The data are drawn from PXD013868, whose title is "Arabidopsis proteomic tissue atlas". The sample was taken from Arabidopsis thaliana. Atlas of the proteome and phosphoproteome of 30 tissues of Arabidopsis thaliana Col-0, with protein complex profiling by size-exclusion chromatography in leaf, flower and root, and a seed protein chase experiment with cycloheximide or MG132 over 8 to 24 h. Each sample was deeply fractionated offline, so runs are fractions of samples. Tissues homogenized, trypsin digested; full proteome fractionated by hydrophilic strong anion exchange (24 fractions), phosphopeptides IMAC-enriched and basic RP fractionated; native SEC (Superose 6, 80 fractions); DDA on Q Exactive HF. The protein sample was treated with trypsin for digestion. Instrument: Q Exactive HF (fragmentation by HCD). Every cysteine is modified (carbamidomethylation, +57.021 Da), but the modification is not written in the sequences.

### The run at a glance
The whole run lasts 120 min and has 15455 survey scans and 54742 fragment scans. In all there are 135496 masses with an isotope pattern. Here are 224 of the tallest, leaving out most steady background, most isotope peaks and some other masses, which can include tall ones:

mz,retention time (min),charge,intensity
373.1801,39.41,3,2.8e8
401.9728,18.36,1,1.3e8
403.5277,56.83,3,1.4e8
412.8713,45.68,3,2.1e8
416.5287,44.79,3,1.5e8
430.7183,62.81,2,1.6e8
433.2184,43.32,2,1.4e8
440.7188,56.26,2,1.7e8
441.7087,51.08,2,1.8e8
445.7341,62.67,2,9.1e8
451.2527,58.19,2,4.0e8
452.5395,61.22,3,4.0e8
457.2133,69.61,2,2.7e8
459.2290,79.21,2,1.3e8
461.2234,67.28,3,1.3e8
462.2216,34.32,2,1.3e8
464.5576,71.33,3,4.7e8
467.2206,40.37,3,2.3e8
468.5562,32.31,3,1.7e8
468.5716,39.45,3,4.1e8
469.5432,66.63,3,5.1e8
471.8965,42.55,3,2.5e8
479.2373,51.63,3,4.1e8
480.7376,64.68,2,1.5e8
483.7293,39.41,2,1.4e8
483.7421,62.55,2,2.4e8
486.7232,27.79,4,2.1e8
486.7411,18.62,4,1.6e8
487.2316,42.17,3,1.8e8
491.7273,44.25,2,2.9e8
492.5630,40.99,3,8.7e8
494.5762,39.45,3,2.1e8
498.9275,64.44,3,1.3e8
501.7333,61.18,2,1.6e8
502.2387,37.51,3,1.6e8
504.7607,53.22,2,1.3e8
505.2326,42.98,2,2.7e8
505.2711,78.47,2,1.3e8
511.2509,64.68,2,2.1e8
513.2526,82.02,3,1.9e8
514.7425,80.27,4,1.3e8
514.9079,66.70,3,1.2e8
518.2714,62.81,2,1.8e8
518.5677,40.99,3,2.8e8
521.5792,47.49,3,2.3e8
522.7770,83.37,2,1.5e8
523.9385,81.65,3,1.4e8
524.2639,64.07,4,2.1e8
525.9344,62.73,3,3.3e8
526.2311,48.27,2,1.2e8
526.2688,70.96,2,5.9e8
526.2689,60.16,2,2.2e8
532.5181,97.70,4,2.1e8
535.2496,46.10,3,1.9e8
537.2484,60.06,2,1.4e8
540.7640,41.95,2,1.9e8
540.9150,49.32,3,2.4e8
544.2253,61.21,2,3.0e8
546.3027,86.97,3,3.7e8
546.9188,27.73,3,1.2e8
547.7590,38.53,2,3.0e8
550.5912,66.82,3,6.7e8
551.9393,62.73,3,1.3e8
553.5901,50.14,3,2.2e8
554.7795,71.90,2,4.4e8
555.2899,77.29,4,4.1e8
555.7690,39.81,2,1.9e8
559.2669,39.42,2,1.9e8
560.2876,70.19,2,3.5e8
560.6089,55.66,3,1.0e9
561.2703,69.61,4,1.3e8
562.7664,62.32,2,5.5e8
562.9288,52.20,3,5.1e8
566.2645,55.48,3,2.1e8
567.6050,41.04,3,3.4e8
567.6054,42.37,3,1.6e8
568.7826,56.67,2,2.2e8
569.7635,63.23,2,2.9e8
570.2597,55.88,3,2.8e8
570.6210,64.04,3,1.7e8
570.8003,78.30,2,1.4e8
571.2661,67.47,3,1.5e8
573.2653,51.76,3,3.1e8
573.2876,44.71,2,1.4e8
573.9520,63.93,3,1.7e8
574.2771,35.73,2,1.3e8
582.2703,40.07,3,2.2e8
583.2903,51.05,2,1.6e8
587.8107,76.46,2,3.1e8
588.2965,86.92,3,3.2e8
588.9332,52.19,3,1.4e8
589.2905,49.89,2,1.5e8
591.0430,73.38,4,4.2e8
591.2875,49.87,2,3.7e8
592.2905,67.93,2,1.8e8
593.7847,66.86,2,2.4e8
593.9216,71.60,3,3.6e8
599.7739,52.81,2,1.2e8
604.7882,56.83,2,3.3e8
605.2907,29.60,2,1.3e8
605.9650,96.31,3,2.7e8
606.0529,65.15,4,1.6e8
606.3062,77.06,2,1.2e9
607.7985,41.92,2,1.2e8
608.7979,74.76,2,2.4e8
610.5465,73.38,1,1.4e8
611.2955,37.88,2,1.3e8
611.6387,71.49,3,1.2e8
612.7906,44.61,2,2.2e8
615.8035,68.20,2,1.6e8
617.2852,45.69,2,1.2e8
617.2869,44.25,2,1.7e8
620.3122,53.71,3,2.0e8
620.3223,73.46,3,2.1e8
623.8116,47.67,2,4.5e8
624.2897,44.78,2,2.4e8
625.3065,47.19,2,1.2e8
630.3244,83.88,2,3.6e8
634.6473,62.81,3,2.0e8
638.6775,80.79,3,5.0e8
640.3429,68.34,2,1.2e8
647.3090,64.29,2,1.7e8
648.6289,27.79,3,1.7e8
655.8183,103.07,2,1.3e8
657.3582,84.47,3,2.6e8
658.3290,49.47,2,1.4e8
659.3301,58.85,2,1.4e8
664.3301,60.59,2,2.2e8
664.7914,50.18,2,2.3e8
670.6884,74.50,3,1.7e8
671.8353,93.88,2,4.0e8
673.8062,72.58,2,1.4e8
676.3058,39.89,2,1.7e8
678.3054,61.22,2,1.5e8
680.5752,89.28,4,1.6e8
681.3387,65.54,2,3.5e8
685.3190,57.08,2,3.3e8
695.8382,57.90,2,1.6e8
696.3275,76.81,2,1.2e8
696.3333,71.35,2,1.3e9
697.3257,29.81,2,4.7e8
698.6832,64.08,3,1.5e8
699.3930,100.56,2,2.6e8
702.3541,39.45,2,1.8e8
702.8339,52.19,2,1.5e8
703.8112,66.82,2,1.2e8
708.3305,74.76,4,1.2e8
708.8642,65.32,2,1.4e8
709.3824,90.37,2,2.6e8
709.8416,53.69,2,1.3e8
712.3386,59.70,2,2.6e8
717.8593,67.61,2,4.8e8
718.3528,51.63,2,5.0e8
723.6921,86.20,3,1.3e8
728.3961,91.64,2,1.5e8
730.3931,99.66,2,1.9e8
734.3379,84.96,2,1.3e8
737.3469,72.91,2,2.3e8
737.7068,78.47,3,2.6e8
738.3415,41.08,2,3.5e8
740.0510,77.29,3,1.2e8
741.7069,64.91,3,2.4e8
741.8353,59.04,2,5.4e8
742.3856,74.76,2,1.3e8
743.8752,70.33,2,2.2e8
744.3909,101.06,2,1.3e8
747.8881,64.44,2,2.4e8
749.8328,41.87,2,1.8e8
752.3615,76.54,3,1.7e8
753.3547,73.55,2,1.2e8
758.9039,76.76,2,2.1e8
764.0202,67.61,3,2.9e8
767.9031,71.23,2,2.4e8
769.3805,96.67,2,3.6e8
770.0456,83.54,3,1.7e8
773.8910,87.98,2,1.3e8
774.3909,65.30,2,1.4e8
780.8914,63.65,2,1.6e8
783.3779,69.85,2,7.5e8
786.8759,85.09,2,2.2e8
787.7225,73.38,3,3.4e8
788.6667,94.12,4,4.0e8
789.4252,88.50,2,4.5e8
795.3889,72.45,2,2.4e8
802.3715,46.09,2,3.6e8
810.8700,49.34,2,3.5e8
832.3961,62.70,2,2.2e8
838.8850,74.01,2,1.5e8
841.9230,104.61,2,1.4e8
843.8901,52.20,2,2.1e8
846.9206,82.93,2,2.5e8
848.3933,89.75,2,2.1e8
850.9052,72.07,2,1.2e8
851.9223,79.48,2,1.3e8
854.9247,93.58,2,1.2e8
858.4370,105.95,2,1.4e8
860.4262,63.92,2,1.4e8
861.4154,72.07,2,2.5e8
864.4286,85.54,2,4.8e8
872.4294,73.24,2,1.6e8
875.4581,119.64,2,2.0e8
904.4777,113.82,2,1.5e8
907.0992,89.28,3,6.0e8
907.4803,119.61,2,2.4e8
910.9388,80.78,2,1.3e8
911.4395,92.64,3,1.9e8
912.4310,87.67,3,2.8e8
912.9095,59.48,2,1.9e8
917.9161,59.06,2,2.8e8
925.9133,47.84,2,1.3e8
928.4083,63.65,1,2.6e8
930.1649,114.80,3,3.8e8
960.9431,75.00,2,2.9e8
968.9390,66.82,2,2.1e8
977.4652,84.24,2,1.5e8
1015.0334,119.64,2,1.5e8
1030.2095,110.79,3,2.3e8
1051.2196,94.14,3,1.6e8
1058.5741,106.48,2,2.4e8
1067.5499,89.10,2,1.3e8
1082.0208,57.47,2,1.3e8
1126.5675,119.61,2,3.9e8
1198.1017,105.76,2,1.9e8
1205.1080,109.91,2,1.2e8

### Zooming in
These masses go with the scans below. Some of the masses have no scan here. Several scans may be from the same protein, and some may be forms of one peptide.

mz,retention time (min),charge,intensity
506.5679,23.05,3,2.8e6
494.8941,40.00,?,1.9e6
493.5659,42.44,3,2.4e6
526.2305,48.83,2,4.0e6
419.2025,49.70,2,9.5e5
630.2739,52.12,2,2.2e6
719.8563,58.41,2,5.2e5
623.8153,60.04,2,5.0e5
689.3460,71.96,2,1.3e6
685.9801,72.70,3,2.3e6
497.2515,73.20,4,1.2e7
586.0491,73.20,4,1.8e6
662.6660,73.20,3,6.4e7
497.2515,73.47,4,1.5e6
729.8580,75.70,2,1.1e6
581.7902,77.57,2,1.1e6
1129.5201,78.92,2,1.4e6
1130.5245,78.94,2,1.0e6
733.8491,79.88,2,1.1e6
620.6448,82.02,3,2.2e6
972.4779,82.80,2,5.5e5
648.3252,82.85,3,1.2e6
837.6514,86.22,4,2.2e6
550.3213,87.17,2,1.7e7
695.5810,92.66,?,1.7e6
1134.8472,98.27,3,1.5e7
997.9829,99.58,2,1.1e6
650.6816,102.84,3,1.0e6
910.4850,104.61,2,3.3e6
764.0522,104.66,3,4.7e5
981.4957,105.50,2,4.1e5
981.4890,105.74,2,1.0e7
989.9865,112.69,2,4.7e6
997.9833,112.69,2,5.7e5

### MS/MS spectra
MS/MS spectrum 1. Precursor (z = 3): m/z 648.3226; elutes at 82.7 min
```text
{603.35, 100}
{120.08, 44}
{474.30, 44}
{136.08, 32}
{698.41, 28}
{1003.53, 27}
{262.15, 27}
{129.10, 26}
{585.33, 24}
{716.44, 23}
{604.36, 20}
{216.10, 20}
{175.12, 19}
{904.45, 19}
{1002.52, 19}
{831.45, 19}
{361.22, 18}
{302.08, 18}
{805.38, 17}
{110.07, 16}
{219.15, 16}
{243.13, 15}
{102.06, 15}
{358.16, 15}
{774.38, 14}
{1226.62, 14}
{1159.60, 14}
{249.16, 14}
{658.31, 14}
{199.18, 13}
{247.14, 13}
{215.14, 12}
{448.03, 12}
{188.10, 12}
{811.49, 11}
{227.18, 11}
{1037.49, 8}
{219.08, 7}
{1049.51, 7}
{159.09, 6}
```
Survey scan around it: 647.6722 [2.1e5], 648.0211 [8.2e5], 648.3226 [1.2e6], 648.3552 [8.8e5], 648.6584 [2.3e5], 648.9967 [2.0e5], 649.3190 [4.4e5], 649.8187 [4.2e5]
Top hit: NTEYIYGVVVFTGHDTK
Est. probability: 0.90
Peak labels:
Imm-E: 102.06
Imm-H: 110.07
Imm-F: 120.08
y1-H2O: 129.10
Imm-Y: 136.08
a2: 188.10
b2: 216.10
y6: 658.31
y7: 805.38
y8: 904.45
y9: 1003.53
y11: 1159.60
Likely co-fragmented peptide: VKDEIILEGNDIELVSR, 3+, precursor 648.02. Ions: y1 175.12, y2 262.15, y3 361.22, y4 474.30, b5 585.33, y5 603.35, b6 698.41, b7 811.49, y7 831.45, y9 1002.52, b11 1226.62

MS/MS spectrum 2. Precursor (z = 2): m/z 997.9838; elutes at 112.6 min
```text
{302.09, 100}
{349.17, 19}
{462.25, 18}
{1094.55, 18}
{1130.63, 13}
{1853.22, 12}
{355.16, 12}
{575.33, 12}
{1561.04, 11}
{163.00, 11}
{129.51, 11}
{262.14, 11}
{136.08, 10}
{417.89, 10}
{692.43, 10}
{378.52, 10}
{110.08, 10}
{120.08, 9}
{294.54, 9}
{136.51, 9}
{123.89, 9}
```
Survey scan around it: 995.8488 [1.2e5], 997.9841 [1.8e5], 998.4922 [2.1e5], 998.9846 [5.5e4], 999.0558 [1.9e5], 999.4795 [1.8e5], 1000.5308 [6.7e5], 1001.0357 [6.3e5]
Top hit: TSNLNEELGM(ox)VDTILSDK
Est. probability: 0.90
Peak labels:
y2: 262.14
y3: 349.17
y4: 462.25
y5: 575.33
y10: 1094.55

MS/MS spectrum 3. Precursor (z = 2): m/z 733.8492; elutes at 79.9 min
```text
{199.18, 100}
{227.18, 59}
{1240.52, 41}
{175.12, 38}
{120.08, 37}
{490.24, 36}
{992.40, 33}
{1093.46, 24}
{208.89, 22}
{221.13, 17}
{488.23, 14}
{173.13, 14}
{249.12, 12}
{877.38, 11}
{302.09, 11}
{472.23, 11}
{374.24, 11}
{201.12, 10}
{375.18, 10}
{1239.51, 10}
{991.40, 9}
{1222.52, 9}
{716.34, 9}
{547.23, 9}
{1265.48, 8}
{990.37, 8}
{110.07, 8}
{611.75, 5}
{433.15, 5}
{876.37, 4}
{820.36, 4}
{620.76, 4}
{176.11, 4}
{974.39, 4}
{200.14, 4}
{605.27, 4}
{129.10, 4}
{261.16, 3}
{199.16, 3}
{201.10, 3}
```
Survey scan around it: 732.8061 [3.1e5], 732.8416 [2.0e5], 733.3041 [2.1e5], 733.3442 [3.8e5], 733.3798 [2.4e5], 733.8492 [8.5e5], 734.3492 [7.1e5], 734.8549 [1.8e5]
Top hit: IIFTNGSEDPW(diox)R
Est. probability: 0.90
Peak labels:
Imm-F: 120.08
y1: 175.12
a2: 199.18
internal-FT-CO: 221.13
b2: 227.18
internal-FT: 249.12
internal-IF: 261.16
b3: 374.24
y2-H2O: 375.18
y3-H2O: 472.23
y3: 490.24
y9^2: 547.23
y4: 605.27
y10-H2O^2: 611.75
y10^2: 620.76
y8-H2O: 974.39
y8: 992.40
y9: 1093.46
y10-H2O: 1222.52
y10: 1240.52

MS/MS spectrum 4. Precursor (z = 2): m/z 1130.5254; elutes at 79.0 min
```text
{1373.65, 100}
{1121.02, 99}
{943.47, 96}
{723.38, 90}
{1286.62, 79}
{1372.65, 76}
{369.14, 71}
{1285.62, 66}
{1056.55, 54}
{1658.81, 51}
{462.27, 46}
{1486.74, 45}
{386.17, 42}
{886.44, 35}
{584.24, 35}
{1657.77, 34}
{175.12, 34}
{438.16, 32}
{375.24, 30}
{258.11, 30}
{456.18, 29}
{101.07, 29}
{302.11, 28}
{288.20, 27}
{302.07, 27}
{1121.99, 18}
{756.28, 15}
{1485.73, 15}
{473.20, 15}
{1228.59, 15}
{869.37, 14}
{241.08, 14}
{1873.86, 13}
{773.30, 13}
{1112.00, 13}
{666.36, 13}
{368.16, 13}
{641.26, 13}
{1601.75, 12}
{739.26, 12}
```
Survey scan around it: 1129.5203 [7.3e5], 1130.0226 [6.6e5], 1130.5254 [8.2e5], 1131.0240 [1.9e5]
Top hit: QEQSQGDLSGGDLGYGGFSSLR as its M+2 isotope
Est. probability: 0.99
Peak labels:
a1: 101.07
y1: 175.12
b2-NH3: 241.08
b2: 258.11
y2: 288.20
b3-H2O: 368.16
b3-NH3: 369.14
y3: 375.24
b3: 386.17
b4-NH3: 456.18
y4: 462.27
b4: 473.20
b5-NH3: 584.24
b6-NH3: 641.26
y6: 666.36
y7: 723.38
b7-NH3: 756.28
b7: 773.30
b8-NH3: 869.37
y8: 886.44
y9: 943.47
y10: 1056.55
prec-NH3^2: 1121.02
y12: 1228.59
y13: 1285.62
y13 13C: 1286.62
y14: 1372.65
y14 13C: 1373.65
y15: 1485.73
y15 13C: 1486.74
y17: 1657.77

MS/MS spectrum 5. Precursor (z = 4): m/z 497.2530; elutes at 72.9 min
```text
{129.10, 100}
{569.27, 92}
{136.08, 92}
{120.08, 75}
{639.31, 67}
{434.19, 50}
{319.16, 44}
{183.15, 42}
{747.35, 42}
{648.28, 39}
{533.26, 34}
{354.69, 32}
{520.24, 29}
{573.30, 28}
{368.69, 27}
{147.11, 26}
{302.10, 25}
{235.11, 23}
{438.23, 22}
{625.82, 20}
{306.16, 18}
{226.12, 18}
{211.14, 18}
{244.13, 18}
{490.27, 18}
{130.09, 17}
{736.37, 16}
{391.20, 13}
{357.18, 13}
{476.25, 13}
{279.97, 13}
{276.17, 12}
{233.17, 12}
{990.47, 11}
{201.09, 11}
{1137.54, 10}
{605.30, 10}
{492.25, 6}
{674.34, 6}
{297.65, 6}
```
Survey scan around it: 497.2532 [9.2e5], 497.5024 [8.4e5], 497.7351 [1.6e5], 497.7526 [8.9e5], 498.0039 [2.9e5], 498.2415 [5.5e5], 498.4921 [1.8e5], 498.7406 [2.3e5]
Top hit: FKAEYPIFDKVDVN(deam)GDK
Est. probability: 0.99
Peak labels:
Imm-F: 120.08
y1-H2O: 129.10
y1-NH3: 130.09
Imm-Y: 136.08
y1: 147.11
internal-PI-CO: 183.15
internal-AE: 201.09
internal-PI: 211.14
y2-H2O: 244.13
b2: 276.17
y3: 319.16
b6^2: 368.69
internal-FDK: 391.20
y4: 434.19
y8^2: 438.23
b4: 476.25
internal-FDKV: 490.27
internal-KAEY: 492.25
y5: 533.26
y10^2: 569.27
y11^2: 625.82
b5: 639.31
y6: 648.28
y12^2: 674.34
b6: 736.37
y7: 747.35
y9: 990.47
y10: 1137.54

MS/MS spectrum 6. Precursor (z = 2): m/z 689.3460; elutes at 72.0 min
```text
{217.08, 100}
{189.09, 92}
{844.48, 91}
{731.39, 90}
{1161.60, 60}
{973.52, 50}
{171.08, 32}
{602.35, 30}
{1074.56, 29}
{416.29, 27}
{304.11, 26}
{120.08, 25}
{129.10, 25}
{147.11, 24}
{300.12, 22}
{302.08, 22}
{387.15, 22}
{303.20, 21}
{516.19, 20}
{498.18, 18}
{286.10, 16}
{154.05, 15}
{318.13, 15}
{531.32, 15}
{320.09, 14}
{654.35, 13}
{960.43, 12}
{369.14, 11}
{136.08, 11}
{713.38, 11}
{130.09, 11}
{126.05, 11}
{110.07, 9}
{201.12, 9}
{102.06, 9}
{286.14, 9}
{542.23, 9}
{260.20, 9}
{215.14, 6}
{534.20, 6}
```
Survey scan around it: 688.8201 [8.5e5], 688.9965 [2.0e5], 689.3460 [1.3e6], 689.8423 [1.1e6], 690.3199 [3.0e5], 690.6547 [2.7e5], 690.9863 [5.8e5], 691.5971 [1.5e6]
Top hit: SESTEIEADLGVK
Est. probability: 0.90
Peak labels:
Imm-E: 102.06
y1-H2O: 129.10
y1-NH3: 130.09
y1: 147.11
a2: 189.09
b2: 217.08
b3-H2O: 286.10
internal-DLG: 286.14
internal-EST-H2O: 300.12
y3: 303.20
b3: 304.11
internal-EST: 318.13
b4-H2O: 387.15
y4: 416.29
b5-H2O: 516.19
y5: 531.32
b5: 534.20
y6: 602.35
y7-H2O: 713.38
y7: 731.39
y8: 844.48
y9: 973.52
y10: 1074.56
y11: 1161.60

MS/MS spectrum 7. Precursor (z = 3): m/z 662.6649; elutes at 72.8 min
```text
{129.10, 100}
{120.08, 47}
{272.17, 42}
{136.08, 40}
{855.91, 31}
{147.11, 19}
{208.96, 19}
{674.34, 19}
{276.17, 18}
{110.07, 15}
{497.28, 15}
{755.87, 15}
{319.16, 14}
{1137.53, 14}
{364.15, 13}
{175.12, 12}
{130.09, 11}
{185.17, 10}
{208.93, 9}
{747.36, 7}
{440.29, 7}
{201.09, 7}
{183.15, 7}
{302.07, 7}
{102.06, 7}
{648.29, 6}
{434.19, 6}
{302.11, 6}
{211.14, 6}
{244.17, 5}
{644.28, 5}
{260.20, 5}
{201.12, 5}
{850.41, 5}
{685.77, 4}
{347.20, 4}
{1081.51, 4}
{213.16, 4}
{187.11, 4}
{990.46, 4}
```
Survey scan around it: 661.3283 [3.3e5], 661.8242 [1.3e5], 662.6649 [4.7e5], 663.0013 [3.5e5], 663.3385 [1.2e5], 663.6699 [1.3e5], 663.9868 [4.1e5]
The same neutral mass as scan 5, at another charge and at about the same time. The peaks in common include that scan's y1, y3, y4, y6, y7, y9, y10 and y12^2.
Top hit: FKAEYPIFDKVDVN(deam)GDK
Est. probability: 0.99
Peak labels:
Imm-E: 102.06
Imm-F: 120.08
y1-H2O: 129.10
y1-NH3: 130.09
Imm-Y: 136.08
y1: 147.11
internal-PI-CO: 183.15
internal-AE: 201.09
internal-PI: 211.14
b2: 276.17
y3: 319.16
b3: 347.20
internal-AEY: 364.15
y4: 434.19
y6: 648.29
y12^2: 674.34
y7: 747.36
y13^2: 755.87
y15^2: 855.91
y9: 990.46
y10: 1137.53

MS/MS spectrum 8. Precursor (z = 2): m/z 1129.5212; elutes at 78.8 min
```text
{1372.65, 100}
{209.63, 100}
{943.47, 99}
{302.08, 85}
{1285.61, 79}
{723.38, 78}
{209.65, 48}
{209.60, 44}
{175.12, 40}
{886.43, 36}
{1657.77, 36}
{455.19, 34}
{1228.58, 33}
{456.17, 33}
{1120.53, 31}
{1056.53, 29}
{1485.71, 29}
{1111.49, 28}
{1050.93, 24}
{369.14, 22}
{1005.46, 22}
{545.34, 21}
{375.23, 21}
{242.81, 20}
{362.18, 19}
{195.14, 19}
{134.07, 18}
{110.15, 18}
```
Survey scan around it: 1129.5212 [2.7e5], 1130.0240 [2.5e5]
Top hit: QEQSQGDLSGGDLGYGGFSSLR
Est. probability: 0.90
Peak labels:
y1: 175.12
b3-NH3: 369.14
b4-H2O: 455.19
b4-NH3: 456.17
y7: 723.38
y8: 886.43
y9: 943.47
y10: 1056.53
prec-H2O^2: 1120.53
y12: 1228.58
y13: 1285.61
y14: 1372.65
y15: 1485.71
y17: 1657.77

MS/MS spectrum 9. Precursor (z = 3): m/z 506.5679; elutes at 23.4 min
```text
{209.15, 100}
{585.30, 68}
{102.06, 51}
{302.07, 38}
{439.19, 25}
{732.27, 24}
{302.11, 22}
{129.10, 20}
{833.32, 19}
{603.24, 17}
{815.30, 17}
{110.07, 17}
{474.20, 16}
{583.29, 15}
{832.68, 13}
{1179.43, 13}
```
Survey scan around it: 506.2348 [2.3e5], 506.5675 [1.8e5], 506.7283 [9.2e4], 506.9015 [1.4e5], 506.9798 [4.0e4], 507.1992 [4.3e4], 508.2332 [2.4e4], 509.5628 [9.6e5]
Top hit: SRDDEETVDSHVK as its M+1 isotope
Est. probability: 0.90
Peak labels:
Imm-E: 102.06
Imm-H: 110.07
y1-H2O: 129.10
internal-VDSH: 439.19
b4: 474.20
y5: 585.30
b5: 603.24
b6: 732.27
b7-H2O: 815.30
b7: 833.32

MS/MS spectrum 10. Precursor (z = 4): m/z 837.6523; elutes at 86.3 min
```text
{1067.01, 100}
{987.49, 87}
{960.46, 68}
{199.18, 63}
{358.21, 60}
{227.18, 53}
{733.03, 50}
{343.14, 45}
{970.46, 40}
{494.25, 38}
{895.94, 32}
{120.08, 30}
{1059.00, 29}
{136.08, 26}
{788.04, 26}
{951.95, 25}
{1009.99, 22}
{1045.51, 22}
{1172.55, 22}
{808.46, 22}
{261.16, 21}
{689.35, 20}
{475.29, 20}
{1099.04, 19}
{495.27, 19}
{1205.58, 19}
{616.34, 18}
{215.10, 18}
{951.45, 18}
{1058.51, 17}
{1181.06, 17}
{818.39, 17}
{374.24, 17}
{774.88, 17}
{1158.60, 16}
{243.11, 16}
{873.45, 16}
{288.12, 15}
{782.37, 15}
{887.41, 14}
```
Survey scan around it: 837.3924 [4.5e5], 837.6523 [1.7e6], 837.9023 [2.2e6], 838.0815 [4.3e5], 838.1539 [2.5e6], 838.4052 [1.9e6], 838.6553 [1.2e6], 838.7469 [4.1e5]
Top hit: LLFNQEQNPMNVENQNEFLNLEGHHPNK
Est. probability: 0.99
Peak labels:
Imm-F: 120.08
a2: 199.18
b2: 227.18
internal-NQ: 243.11
y2: 261.16
internal-NPM: 343.14
y3: 358.21
b3: 374.24
y4: 495.27
b5: 616.34
y6: 689.35
y13^2: 774.88
y7: 818.39
b7: 873.45
y15-NH3^2: 887.41
y15^2: 895.94
y16-H2O^2: 951.45
y16-NH3^2: 951.95
y16^2: 960.46
b8-NH3: 970.46
b8: 987.49
y17^2: 1009.99
y9: 1045.51
y18-NH3^2: 1058.51
y18-NH3^2 13C: 1059.00
y18^2: 1067.01
y10: 1158.60
y20-NH3^2: 1172.55
y20^2: 1181.06

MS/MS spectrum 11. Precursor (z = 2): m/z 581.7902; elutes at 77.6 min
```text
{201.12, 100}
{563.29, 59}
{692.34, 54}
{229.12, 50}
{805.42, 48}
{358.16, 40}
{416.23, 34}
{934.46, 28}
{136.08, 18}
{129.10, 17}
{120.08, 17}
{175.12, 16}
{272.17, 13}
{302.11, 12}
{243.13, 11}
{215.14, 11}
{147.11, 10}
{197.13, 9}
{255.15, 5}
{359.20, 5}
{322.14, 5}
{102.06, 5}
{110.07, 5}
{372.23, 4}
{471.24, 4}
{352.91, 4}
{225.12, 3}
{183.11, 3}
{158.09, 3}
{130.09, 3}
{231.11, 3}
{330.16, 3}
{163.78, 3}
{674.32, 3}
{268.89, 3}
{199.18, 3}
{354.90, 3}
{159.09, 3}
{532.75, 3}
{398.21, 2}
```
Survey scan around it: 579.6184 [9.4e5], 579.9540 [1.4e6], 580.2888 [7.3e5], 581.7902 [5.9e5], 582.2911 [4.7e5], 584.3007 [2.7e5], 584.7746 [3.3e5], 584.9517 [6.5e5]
Top hit: DLELEFGSPR
Est. probability: 0.99
Peak labels:
Imm-E: 102.06
Imm-F: 120.08
y1-NH3: 158.09
y1: 175.12
a2: 201.12
internal-LE-CO: 215.14
internal-LE-H2O: 225.12
b2: 229.12
internal-LE: 243.13
y2-NH3: 255.15
y2: 272.17
a3: 330.16
b3: 358.16
y3: 359.20
y4-H2O: 398.21
y4: 416.23
b4: 471.24
y5: 563.29
y6-H2O: 674.32
y6: 692.34
y7: 805.42
y8: 934.46

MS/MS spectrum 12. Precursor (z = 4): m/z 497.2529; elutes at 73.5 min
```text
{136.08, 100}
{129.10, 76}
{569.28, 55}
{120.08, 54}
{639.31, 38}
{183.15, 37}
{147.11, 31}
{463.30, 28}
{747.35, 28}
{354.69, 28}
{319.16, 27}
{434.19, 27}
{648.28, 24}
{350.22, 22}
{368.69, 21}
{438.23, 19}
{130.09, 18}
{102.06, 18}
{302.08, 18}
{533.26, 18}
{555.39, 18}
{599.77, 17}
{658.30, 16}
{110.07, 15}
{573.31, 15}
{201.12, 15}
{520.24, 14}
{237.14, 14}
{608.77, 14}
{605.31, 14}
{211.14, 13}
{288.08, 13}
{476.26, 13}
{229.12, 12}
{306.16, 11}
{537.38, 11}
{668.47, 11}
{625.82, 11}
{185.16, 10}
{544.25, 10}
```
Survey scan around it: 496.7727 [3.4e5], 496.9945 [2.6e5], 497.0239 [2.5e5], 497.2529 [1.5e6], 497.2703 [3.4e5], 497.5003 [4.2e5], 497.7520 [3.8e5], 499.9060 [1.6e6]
Same precursor as scan 5. Shared peaks include that scan's y3, y4, y5, y6, y7, y8^2, y10^2 and y11^2.
Top hit: FKAEYPIFDKVDVN(deam)GDK
Est. probability: 0.98
Peak labels:
Imm-E: 102.06
Imm-F: 120.08
y1-H2O: 129.10
y1-NH3: 130.09
Imm-Y: 136.08
y1: 147.11
internal-PI-CO: 183.15
internal-PI: 211.14
internal-N(deam)GD: 288.08
y3: 319.16
b6^2: 368.69
y4: 434.19
y8^2: 438.23
y5: 533.26
y10^2: 569.28
y11^2: 625.82
b5: 639.31
y6: 648.28
y7: 747.35

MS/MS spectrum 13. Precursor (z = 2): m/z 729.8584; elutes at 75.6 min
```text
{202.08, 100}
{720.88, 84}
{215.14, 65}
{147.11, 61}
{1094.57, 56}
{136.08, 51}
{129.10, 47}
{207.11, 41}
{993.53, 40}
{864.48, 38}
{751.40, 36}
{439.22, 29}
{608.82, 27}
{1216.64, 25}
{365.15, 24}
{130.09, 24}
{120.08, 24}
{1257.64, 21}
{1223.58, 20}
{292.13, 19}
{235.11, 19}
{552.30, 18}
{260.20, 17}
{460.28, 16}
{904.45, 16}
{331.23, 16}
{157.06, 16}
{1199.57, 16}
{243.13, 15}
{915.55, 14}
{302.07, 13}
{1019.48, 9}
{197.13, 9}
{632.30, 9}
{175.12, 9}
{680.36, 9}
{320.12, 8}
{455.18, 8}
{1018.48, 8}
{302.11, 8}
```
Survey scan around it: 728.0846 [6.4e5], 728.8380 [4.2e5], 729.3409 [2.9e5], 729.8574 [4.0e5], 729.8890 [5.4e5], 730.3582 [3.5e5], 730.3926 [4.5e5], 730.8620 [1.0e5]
Top hit: SNYTELAQLYEK
Est. probability: 0.99
Peak labels:
y1-H2O: 129.10
y1-NH3: 130.09
Imm-Y: 136.08
y1: 147.11
b2: 202.08
internal-EL-CO: 215.14
internal-EL: 243.13
b3: 365.15
y3: 439.22
y4: 552.30
y5: 680.36
y6: 751.40
y7: 864.48
y8: 993.53
y9: 1094.57
y10: 1257.64

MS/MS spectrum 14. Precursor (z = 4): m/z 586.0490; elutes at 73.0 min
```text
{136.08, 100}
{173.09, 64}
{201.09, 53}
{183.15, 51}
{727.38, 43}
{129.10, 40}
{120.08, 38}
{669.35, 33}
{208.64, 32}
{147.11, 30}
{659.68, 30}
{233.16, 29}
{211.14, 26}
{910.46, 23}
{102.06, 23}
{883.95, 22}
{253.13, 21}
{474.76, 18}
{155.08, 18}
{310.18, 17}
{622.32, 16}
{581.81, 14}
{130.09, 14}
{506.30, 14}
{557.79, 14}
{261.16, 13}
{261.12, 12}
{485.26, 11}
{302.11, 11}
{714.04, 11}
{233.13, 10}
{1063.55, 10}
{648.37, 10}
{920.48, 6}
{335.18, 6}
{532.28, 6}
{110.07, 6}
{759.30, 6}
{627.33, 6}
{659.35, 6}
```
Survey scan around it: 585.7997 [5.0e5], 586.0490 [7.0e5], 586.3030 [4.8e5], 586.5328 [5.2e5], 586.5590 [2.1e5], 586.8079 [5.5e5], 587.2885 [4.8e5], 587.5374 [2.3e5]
Top hit: AEYPIFDKVDVN(deam)GDKAAPVYK as its M+1 isotope
Est. probability: 0.90
Peak labels:
Imm-E: 102.06
Imm-F: 120.08
y1-H2O: 129.10
y1-NH3: 130.09
Imm-Y: 136.08
y1: 147.11
a2: 173.09
internal-PI-CO: 183.15
b2: 201.09
internal-PI: 211.14
internal-YP-CO: 233.13
internal-IF-CO: 233.16
internal-YP: 261.12
internal-IF: 261.16
y2: 310.18
y9^2: 474.76
y4: 506.30
b9^2: 532.28
y11^2: 581.81
y17^3: 627.33
y6: 648.37
y18^3: 659.68
y19^3: 714.04
y16^2: 883.95
b9: 1063.55

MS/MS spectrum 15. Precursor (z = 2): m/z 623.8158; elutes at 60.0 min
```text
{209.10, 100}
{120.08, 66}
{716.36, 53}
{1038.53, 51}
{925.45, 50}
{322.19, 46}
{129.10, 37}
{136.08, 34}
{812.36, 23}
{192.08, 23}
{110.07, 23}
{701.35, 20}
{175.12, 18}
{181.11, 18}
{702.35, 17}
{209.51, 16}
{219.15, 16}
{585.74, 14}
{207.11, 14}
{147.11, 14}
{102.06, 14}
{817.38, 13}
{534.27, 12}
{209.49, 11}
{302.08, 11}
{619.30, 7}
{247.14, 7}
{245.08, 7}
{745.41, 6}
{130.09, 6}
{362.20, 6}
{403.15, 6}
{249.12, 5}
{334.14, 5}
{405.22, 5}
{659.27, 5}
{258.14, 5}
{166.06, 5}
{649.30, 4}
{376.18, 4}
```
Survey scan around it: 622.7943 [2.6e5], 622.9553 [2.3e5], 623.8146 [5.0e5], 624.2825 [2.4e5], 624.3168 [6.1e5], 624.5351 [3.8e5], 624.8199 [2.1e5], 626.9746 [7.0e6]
Top hit: no confident match

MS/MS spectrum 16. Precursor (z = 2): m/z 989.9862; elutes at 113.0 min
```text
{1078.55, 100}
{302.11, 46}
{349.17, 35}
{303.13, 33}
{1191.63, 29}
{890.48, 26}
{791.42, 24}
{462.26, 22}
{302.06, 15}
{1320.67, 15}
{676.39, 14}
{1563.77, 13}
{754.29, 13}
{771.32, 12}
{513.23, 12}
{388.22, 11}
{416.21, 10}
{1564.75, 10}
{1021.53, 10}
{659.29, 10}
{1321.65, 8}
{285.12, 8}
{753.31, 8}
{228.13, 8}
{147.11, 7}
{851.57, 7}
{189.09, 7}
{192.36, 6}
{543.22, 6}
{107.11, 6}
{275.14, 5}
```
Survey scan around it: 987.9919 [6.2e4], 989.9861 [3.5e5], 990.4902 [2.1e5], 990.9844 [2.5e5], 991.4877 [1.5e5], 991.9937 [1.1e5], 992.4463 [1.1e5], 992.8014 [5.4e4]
Compared with scan 2, the neutral mass is about 16.00 Da lighter. The peaks in common include scan 2's y3 and y4. Shifted by that mass: scan 2's y10 to 1078.55.
Top hit: TSNLNEELGMVDTILSDK
Est. probability: 0.99
Peak labels:
y1: 147.11
b2: 189.09
internal-NL: 228.13
a3: 275.14
b3-H2O: 285.12
b3: 303.13
y3: 349.17
a4: 388.22
b4: 416.21
y4: 462.26
b5-NH3: 513.23
b6: 659.29
y6: 676.39
b7-NH3: 771.32
y7: 791.42
y8: 890.48
y9: 1021.53
y10: 1078.55
y11: 1191.63
y12: 1320.67
y14: 1563.77

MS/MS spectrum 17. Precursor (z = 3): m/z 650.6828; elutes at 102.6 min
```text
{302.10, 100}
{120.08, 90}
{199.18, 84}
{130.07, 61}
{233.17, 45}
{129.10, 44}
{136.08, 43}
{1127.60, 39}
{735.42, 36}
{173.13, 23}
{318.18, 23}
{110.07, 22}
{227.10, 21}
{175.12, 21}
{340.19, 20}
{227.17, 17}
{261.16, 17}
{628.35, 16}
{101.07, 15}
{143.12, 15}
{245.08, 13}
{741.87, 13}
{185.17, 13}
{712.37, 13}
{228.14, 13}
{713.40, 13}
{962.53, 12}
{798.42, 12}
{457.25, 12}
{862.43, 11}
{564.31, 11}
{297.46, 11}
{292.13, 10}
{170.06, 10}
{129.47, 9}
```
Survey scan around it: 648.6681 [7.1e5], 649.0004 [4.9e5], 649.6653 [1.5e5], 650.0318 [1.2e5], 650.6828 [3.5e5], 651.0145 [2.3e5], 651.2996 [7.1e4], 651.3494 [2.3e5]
Top hit: LLQIDEEFNIFEGVKR
Est. probability: 0.90
Peak labels:
Imm-Q: 101.07
Imm-F: 120.08
y1: 175.12
a2: 199.18
b2: 227.17
b6: 712.37
y6: 735.42
y12^2: 741.87
y13^2: 798.42
y14^2: 862.43
y8: 962.53

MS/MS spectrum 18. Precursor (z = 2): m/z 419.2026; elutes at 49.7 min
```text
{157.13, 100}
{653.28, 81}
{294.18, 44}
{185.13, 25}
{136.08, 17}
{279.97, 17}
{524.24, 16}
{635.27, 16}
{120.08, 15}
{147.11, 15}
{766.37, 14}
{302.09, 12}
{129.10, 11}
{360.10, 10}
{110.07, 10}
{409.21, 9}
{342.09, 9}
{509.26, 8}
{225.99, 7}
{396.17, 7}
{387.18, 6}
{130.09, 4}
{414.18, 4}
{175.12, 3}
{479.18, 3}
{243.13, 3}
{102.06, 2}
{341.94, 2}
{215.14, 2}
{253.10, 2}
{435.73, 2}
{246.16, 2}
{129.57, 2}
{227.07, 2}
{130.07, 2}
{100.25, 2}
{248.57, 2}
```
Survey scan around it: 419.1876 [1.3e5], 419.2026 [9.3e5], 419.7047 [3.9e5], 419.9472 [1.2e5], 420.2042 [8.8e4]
Top hit: ALEDDFK
Est. probability: 0.99
Peak labels:
Imm-E: 102.06
Imm-F: 120.08
y1-H2O: 129.10
y1-NH3: 130.09
y1: 147.11
a2: 157.13
b2: 185.13
internal-LE-CO: 215.14
internal-LE: 243.13
y2: 294.18
internal-EDD-H2O: 342.09
internal-EDD: 360.10
y3: 409.21
y4: 524.24
y5-H2O: 635.27
y5: 653.28
y6: 766.37

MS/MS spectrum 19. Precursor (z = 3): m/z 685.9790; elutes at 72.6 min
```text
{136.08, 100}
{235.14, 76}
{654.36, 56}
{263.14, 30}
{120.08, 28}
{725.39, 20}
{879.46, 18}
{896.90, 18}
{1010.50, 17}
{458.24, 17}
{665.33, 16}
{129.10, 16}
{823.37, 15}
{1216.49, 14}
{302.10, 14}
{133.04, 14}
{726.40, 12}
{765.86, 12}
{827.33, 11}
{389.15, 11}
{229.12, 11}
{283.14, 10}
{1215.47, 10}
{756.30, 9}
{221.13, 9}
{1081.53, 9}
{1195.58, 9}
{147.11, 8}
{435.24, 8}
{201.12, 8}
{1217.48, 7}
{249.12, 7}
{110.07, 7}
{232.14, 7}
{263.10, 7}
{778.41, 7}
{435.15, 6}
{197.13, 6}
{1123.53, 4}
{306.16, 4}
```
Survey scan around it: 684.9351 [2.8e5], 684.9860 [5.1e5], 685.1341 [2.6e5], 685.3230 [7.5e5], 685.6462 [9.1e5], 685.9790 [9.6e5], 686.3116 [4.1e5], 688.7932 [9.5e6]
Top hit: not identified

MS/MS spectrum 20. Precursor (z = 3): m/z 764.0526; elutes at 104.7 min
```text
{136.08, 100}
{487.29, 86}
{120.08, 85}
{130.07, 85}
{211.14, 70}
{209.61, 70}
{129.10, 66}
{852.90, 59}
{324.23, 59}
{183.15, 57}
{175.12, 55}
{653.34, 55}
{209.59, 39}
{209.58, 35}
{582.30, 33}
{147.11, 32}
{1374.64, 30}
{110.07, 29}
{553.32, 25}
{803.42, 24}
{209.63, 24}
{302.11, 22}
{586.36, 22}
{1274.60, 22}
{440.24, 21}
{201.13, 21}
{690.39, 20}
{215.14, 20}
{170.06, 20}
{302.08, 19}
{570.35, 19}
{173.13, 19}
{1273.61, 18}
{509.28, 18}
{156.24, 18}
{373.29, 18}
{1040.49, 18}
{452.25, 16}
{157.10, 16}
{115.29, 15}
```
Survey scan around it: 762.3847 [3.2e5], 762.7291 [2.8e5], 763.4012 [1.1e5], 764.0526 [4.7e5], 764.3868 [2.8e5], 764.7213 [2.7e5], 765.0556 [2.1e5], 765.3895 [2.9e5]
Top hit: no confident match

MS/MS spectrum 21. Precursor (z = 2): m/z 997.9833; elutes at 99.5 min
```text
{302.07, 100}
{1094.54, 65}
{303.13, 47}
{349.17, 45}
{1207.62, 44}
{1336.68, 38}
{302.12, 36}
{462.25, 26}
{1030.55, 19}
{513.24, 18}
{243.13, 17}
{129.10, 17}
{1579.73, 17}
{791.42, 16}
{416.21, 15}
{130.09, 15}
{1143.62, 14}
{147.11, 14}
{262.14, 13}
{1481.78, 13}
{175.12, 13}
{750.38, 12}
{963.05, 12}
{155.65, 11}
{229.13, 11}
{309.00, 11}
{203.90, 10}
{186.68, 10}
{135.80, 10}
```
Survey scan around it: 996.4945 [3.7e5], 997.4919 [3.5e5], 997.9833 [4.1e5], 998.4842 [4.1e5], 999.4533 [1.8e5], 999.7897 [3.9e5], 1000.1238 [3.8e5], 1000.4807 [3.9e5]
The same precursor as scan 2, but 13 min earlier. The peaks in common include scan 2's y2, y3, y4 and y10.
Top hit: TSNLNEELGM(ox)VDTILSDK
Est. probability: 0.99
Peak labels:
y1-H2O: 129.10
y1-NH3: 130.09
y1: 147.11
internal-EL: 243.13
y2: 262.14
b3: 303.13
y3: 349.17
b4: 416.21
y4: 462.25
y7: 791.42
y10: 1094.54
y11-CH4SO: 1143.62
y11: 1207.62
y12: 1336.68
y14: 1579.73

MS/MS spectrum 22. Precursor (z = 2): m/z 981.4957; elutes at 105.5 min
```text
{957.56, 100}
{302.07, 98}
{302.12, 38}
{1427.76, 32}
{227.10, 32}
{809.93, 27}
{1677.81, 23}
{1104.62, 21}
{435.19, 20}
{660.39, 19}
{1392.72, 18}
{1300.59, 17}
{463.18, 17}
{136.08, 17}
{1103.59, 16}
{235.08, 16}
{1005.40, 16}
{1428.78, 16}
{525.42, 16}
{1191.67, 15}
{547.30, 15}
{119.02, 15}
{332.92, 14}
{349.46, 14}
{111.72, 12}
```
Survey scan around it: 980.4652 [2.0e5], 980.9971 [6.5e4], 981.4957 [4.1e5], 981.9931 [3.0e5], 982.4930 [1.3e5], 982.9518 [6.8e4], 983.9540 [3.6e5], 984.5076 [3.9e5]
Top hit: DLDPESNSFPVTLADLTK
Est. probability: 0.90
Peak labels:
y5: 547.30
y6: 660.39
y15^2: 809.93
y9: 957.56
b9: 1005.40
y10: 1104.62
y11: 1191.67
y13: 1392.72

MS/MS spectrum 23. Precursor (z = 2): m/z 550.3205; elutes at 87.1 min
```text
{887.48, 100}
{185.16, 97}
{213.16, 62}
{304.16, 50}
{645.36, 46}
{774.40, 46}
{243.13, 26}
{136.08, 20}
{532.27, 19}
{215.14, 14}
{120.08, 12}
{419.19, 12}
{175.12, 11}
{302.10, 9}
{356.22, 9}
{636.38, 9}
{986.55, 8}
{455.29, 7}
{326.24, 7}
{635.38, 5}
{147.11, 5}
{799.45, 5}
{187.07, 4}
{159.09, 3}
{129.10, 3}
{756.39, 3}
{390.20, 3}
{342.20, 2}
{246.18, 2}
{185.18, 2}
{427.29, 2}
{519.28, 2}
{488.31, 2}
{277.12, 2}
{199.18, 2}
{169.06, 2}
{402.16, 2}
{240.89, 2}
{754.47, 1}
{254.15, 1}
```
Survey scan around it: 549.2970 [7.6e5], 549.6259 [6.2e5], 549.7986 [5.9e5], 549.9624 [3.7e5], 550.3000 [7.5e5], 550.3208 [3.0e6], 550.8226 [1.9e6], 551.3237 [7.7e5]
Top hit: LVLELIDER
Est. probability: 0.99
Peak labels:
y1: 175.12
a2: 185.16
b2: 213.16
internal-LE-CO: 215.14
internal-LE: 243.13
y2: 304.16
b3: 326.24
internal-VLE: 342.20
internal-LEL: 356.22
y3-NH3: 402.16
y3: 419.19
a4: 427.29
b4: 455.29
y4: 532.27
y5: 645.36
y6-H2O: 756.39
y6: 774.40
y7: 887.48
y8: 986.55

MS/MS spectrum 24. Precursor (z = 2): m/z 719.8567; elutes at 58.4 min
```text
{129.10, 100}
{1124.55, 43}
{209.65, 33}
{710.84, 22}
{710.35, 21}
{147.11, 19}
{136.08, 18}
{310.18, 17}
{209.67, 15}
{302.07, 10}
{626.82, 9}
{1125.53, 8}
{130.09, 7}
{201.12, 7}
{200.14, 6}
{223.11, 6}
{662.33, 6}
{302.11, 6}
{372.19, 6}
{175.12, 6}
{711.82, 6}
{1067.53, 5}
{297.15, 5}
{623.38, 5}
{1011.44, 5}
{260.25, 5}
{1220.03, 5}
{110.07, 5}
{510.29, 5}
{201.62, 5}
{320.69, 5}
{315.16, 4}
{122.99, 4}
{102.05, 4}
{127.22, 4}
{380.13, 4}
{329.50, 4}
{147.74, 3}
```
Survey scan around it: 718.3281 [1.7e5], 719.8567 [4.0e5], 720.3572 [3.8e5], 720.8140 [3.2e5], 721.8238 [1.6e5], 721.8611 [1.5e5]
Top hit: DAKGN(deam)DVDLSIYK
Est. probability: 0.90
Peak labels:
y1-H2O: 129.10
y1-NH3: 130.09
Imm-Y: 136.08
y1: 147.11
b3-H2O: 297.15
y2: 310.18
b3: 315.16
b4: 372.19
y4: 510.29
y5: 623.38
y11^2: 626.82
y12^2: 662.33
prec-H2O^2: 710.84
y9: 1067.53
y10: 1124.55

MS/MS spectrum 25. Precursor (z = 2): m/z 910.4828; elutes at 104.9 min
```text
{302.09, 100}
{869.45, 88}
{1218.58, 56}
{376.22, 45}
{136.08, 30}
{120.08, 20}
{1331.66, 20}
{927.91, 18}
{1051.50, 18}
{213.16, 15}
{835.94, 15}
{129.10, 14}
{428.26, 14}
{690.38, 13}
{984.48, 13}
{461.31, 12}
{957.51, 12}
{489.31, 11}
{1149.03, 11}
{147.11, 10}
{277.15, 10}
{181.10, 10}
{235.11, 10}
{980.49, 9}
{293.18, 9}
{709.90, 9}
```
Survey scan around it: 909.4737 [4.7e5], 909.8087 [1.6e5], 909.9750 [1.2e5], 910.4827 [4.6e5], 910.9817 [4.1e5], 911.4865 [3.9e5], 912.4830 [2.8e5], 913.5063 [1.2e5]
Top hit: VLYLLSFDPTNEPVGR
Est. probability: 0.90
Peak labels:
Imm-F: 120.08
Imm-Y: 136.08
b2: 213.16
internal-SF: 235.11
internal-LY: 277.15
b3: 376.22
y4: 428.26
a4: 461.31
b4: 489.31
y8: 869.45
y9: 984.48
y11: 1218.58
y12: 1331.66

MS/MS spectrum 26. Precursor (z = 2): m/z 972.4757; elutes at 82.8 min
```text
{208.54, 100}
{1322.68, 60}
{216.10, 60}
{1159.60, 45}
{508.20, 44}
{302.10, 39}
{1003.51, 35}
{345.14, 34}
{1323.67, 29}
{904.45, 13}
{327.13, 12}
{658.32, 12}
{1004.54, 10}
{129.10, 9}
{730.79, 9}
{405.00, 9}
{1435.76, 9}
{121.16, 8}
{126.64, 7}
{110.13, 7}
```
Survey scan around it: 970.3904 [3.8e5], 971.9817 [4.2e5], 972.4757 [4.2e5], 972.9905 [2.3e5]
Top hit: NTEYIYGVVVFTGHDTK as its M+1 isotope
Est. probability: 0.99
Peak labels:
y1-H2O: 129.10
b2: 216.10
b3-H2O: 327.13
b3: 345.14
b4: 508.20
y6: 658.32
y8: 904.45
y9: 1003.51
y11: 1159.60
y12: 1322.68
y13: 1435.76

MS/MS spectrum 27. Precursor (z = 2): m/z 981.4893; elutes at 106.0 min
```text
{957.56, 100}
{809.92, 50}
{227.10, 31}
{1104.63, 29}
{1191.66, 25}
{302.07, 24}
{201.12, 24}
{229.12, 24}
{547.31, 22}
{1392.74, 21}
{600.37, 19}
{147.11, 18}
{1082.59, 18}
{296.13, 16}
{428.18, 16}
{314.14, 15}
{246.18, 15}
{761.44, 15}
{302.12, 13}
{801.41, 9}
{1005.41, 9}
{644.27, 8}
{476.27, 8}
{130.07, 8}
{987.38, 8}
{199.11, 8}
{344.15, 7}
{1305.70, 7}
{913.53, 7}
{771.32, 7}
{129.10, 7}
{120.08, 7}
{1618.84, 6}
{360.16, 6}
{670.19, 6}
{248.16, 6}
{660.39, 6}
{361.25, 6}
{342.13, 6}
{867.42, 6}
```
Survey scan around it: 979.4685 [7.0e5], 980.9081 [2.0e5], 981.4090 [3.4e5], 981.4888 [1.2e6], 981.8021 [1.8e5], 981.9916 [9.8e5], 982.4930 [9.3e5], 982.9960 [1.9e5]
Same precursor as scan 22. Shared peaks include scan 22's b9, y5, y6, y9, y10, y11, y13 and y15^2.
Top hit: DLDPESNSFPVTLADLTK
Est. probability: 0.99
Peak labels:
Imm-F: 120.08
y1-H2O: 129.10
y1: 147.11
internal-PE-CO: 199.11
a2: 201.12
internal-PE: 227.10
b2: 229.12
y2: 248.16
internal-PES-H2O: 296.13
internal-PES: 314.14
internal-DPE: 342.13
b3: 344.15
y3: 361.25
internal-PESN: 428.18
y4: 476.27
y5: 547.31
y6: 660.39
y7: 761.44
b7: 771.32
y15-NH3^2: 801.41
y15^2: 809.92
y16^2: 867.42
y9: 957.56
b9: 1005.41
y10: 1104.63
y11: 1191.66
y12: 1305.70
y13: 1392.74
y15: 1618.84

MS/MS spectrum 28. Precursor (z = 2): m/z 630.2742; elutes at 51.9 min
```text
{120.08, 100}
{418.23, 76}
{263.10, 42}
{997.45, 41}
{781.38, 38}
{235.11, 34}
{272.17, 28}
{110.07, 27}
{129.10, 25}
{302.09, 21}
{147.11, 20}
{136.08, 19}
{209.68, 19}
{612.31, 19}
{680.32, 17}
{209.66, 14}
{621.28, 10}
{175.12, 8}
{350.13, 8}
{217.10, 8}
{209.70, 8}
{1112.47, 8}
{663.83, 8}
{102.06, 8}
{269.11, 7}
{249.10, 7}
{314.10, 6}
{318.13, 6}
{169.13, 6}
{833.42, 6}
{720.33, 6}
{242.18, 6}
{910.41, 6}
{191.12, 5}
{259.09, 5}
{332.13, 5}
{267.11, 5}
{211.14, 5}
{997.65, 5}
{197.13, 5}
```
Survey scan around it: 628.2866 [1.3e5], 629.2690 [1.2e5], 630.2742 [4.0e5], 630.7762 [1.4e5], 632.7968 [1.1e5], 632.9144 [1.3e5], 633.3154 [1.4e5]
Top hit: FDSETFDPSSK
Est. probability: 0.99
Peak labels:
Imm-E: 102.06
Imm-F: 120.08
y1-H2O: 129.10
y1: 147.11
a2: 235.11
b2: 263.10
b3-H2O: 332.13
b3: 350.13
y4: 418.23
prec-H2O^2: 621.28
y6: 680.32
y7: 781.38
y8: 910.41
y9: 997.45
y10: 1112.47

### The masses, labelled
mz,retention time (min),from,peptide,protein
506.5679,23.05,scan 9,SRDDEETVDSHVK as its M+1 isotope,GALT5
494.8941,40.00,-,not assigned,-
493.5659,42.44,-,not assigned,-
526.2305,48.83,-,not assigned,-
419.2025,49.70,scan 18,ALEDDFK,ALA11 (or a close relative)
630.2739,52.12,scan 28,FDSETFDPSSK,GALT5
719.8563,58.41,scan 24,DAKGN(deam)DVDLSIYK,GPX6
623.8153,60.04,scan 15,not assigned,-
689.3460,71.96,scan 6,SESTEIEADLGVK,Uncharacterized protein (A0A178UUC0)
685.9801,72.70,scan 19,not assigned,-
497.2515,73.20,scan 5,FKAEYPIFDKVDVN(deam)GDK,GPX6
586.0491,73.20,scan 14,AEYPIFDKVDVN(deam)GDKAAPVYK as its M+1 isotope,GPX6
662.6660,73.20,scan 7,FKAEYPIFDKVDVN(deam)GDK,GPX6
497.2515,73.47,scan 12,FKAEYPIFDKVDVN(deam)GDK,GPX6
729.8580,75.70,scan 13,SNYTELAQLYEK,GPX6
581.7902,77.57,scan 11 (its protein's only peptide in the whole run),DLELEFGSPR,PHYL2.1 (rests on one peptide)
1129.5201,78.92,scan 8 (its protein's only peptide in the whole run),QEQSQGDLSGGDLGYGGFSSLR,ARR12 (rests on one peptide)
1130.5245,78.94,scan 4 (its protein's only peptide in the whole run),QEQSQGDLSGGDLGYGGFSSLR as its M+2 isotope,ARR12 (rests on one peptide)
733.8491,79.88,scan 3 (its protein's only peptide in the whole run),IIFTNGSEDPW(diox)R,EDA2 (rests on one peptide)
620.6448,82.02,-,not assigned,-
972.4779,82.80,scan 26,NTEYIYGVVVFTGHDTK as its M+1 isotope,ALA11
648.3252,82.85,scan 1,NTEYIYGVVVFTGHDTK,ALA11
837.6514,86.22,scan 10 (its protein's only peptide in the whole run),LLFNQEQNPMNVENQNEFLNLEGHHPNK,Transcription factor MYC/MYB N-terminal domain-containing protein (A0A5S9YG37) (rests on one peptide)
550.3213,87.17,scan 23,LVLELIDER,Uncharacterized protein (A0A178UUC0)
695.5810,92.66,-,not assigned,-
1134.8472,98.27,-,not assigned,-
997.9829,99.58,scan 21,TSNLNEELGM(ox)VDTILSDK,ALA11 (or a close relative)
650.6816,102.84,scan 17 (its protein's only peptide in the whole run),LLQIDEEFNIFEGVKR,Putative tRNA (cytidine(32)/guanosine(34)-2'-O)-methyltransferase (B9DGA2) (rests on one peptide)
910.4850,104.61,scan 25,VLYLLSFDPTNEPVGR,Uncharacterized protein (A0A178UUC0)
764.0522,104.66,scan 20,not assigned,-
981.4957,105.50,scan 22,DLDPESNSFPVTLADLTK,Uncharacterized protein (A0A178UUC0)
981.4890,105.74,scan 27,DLDPESNSFPVTLADLTK,Uncharacterized protein (A0A178UUC0)
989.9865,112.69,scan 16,TSNLNEELGMVDTILSDK,ALA11 (or a close relative)
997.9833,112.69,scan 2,TSNLNEELGM(ox)VDTILSDK,ALA11 (or a close relative)

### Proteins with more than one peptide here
- Scans 1, 2, 16, 18, 21 and 26: 3 peptides of Probable phospholipid-transporting ATPase 11 (ALA11, Q9SAF5). These scans cover residues 265-281, 413-430 and 817-823 of its 1203 residues. 2 of the peptides could also come from a close relative.
- Scans 5, 7, 12, 13, 14 and 24: 4 peptides of Probable phospholipid hydroperoxide glutathione peroxidase 6, mitochondrial (GPX6, O48646). These scans cover residues 80-92, 110-121 and 156-178 of its 232 residues.
- Scans 6, 22, 23, 25 and 27: 4 peptides of Uncharacterized protein (AXX17_At4g41230, A0A178UUC0). These scans cover residues 935-947, 2311-2319, 3116-3131 and 3384-3401 of its 3835 residues.
- Scans 9 and 28: 2 peptides of Hydroxyproline O-galactosyltransferase GALT5 (GALT5, Q8RX55). These scans cover residues 120-130 and 284-296 of its 672 residues.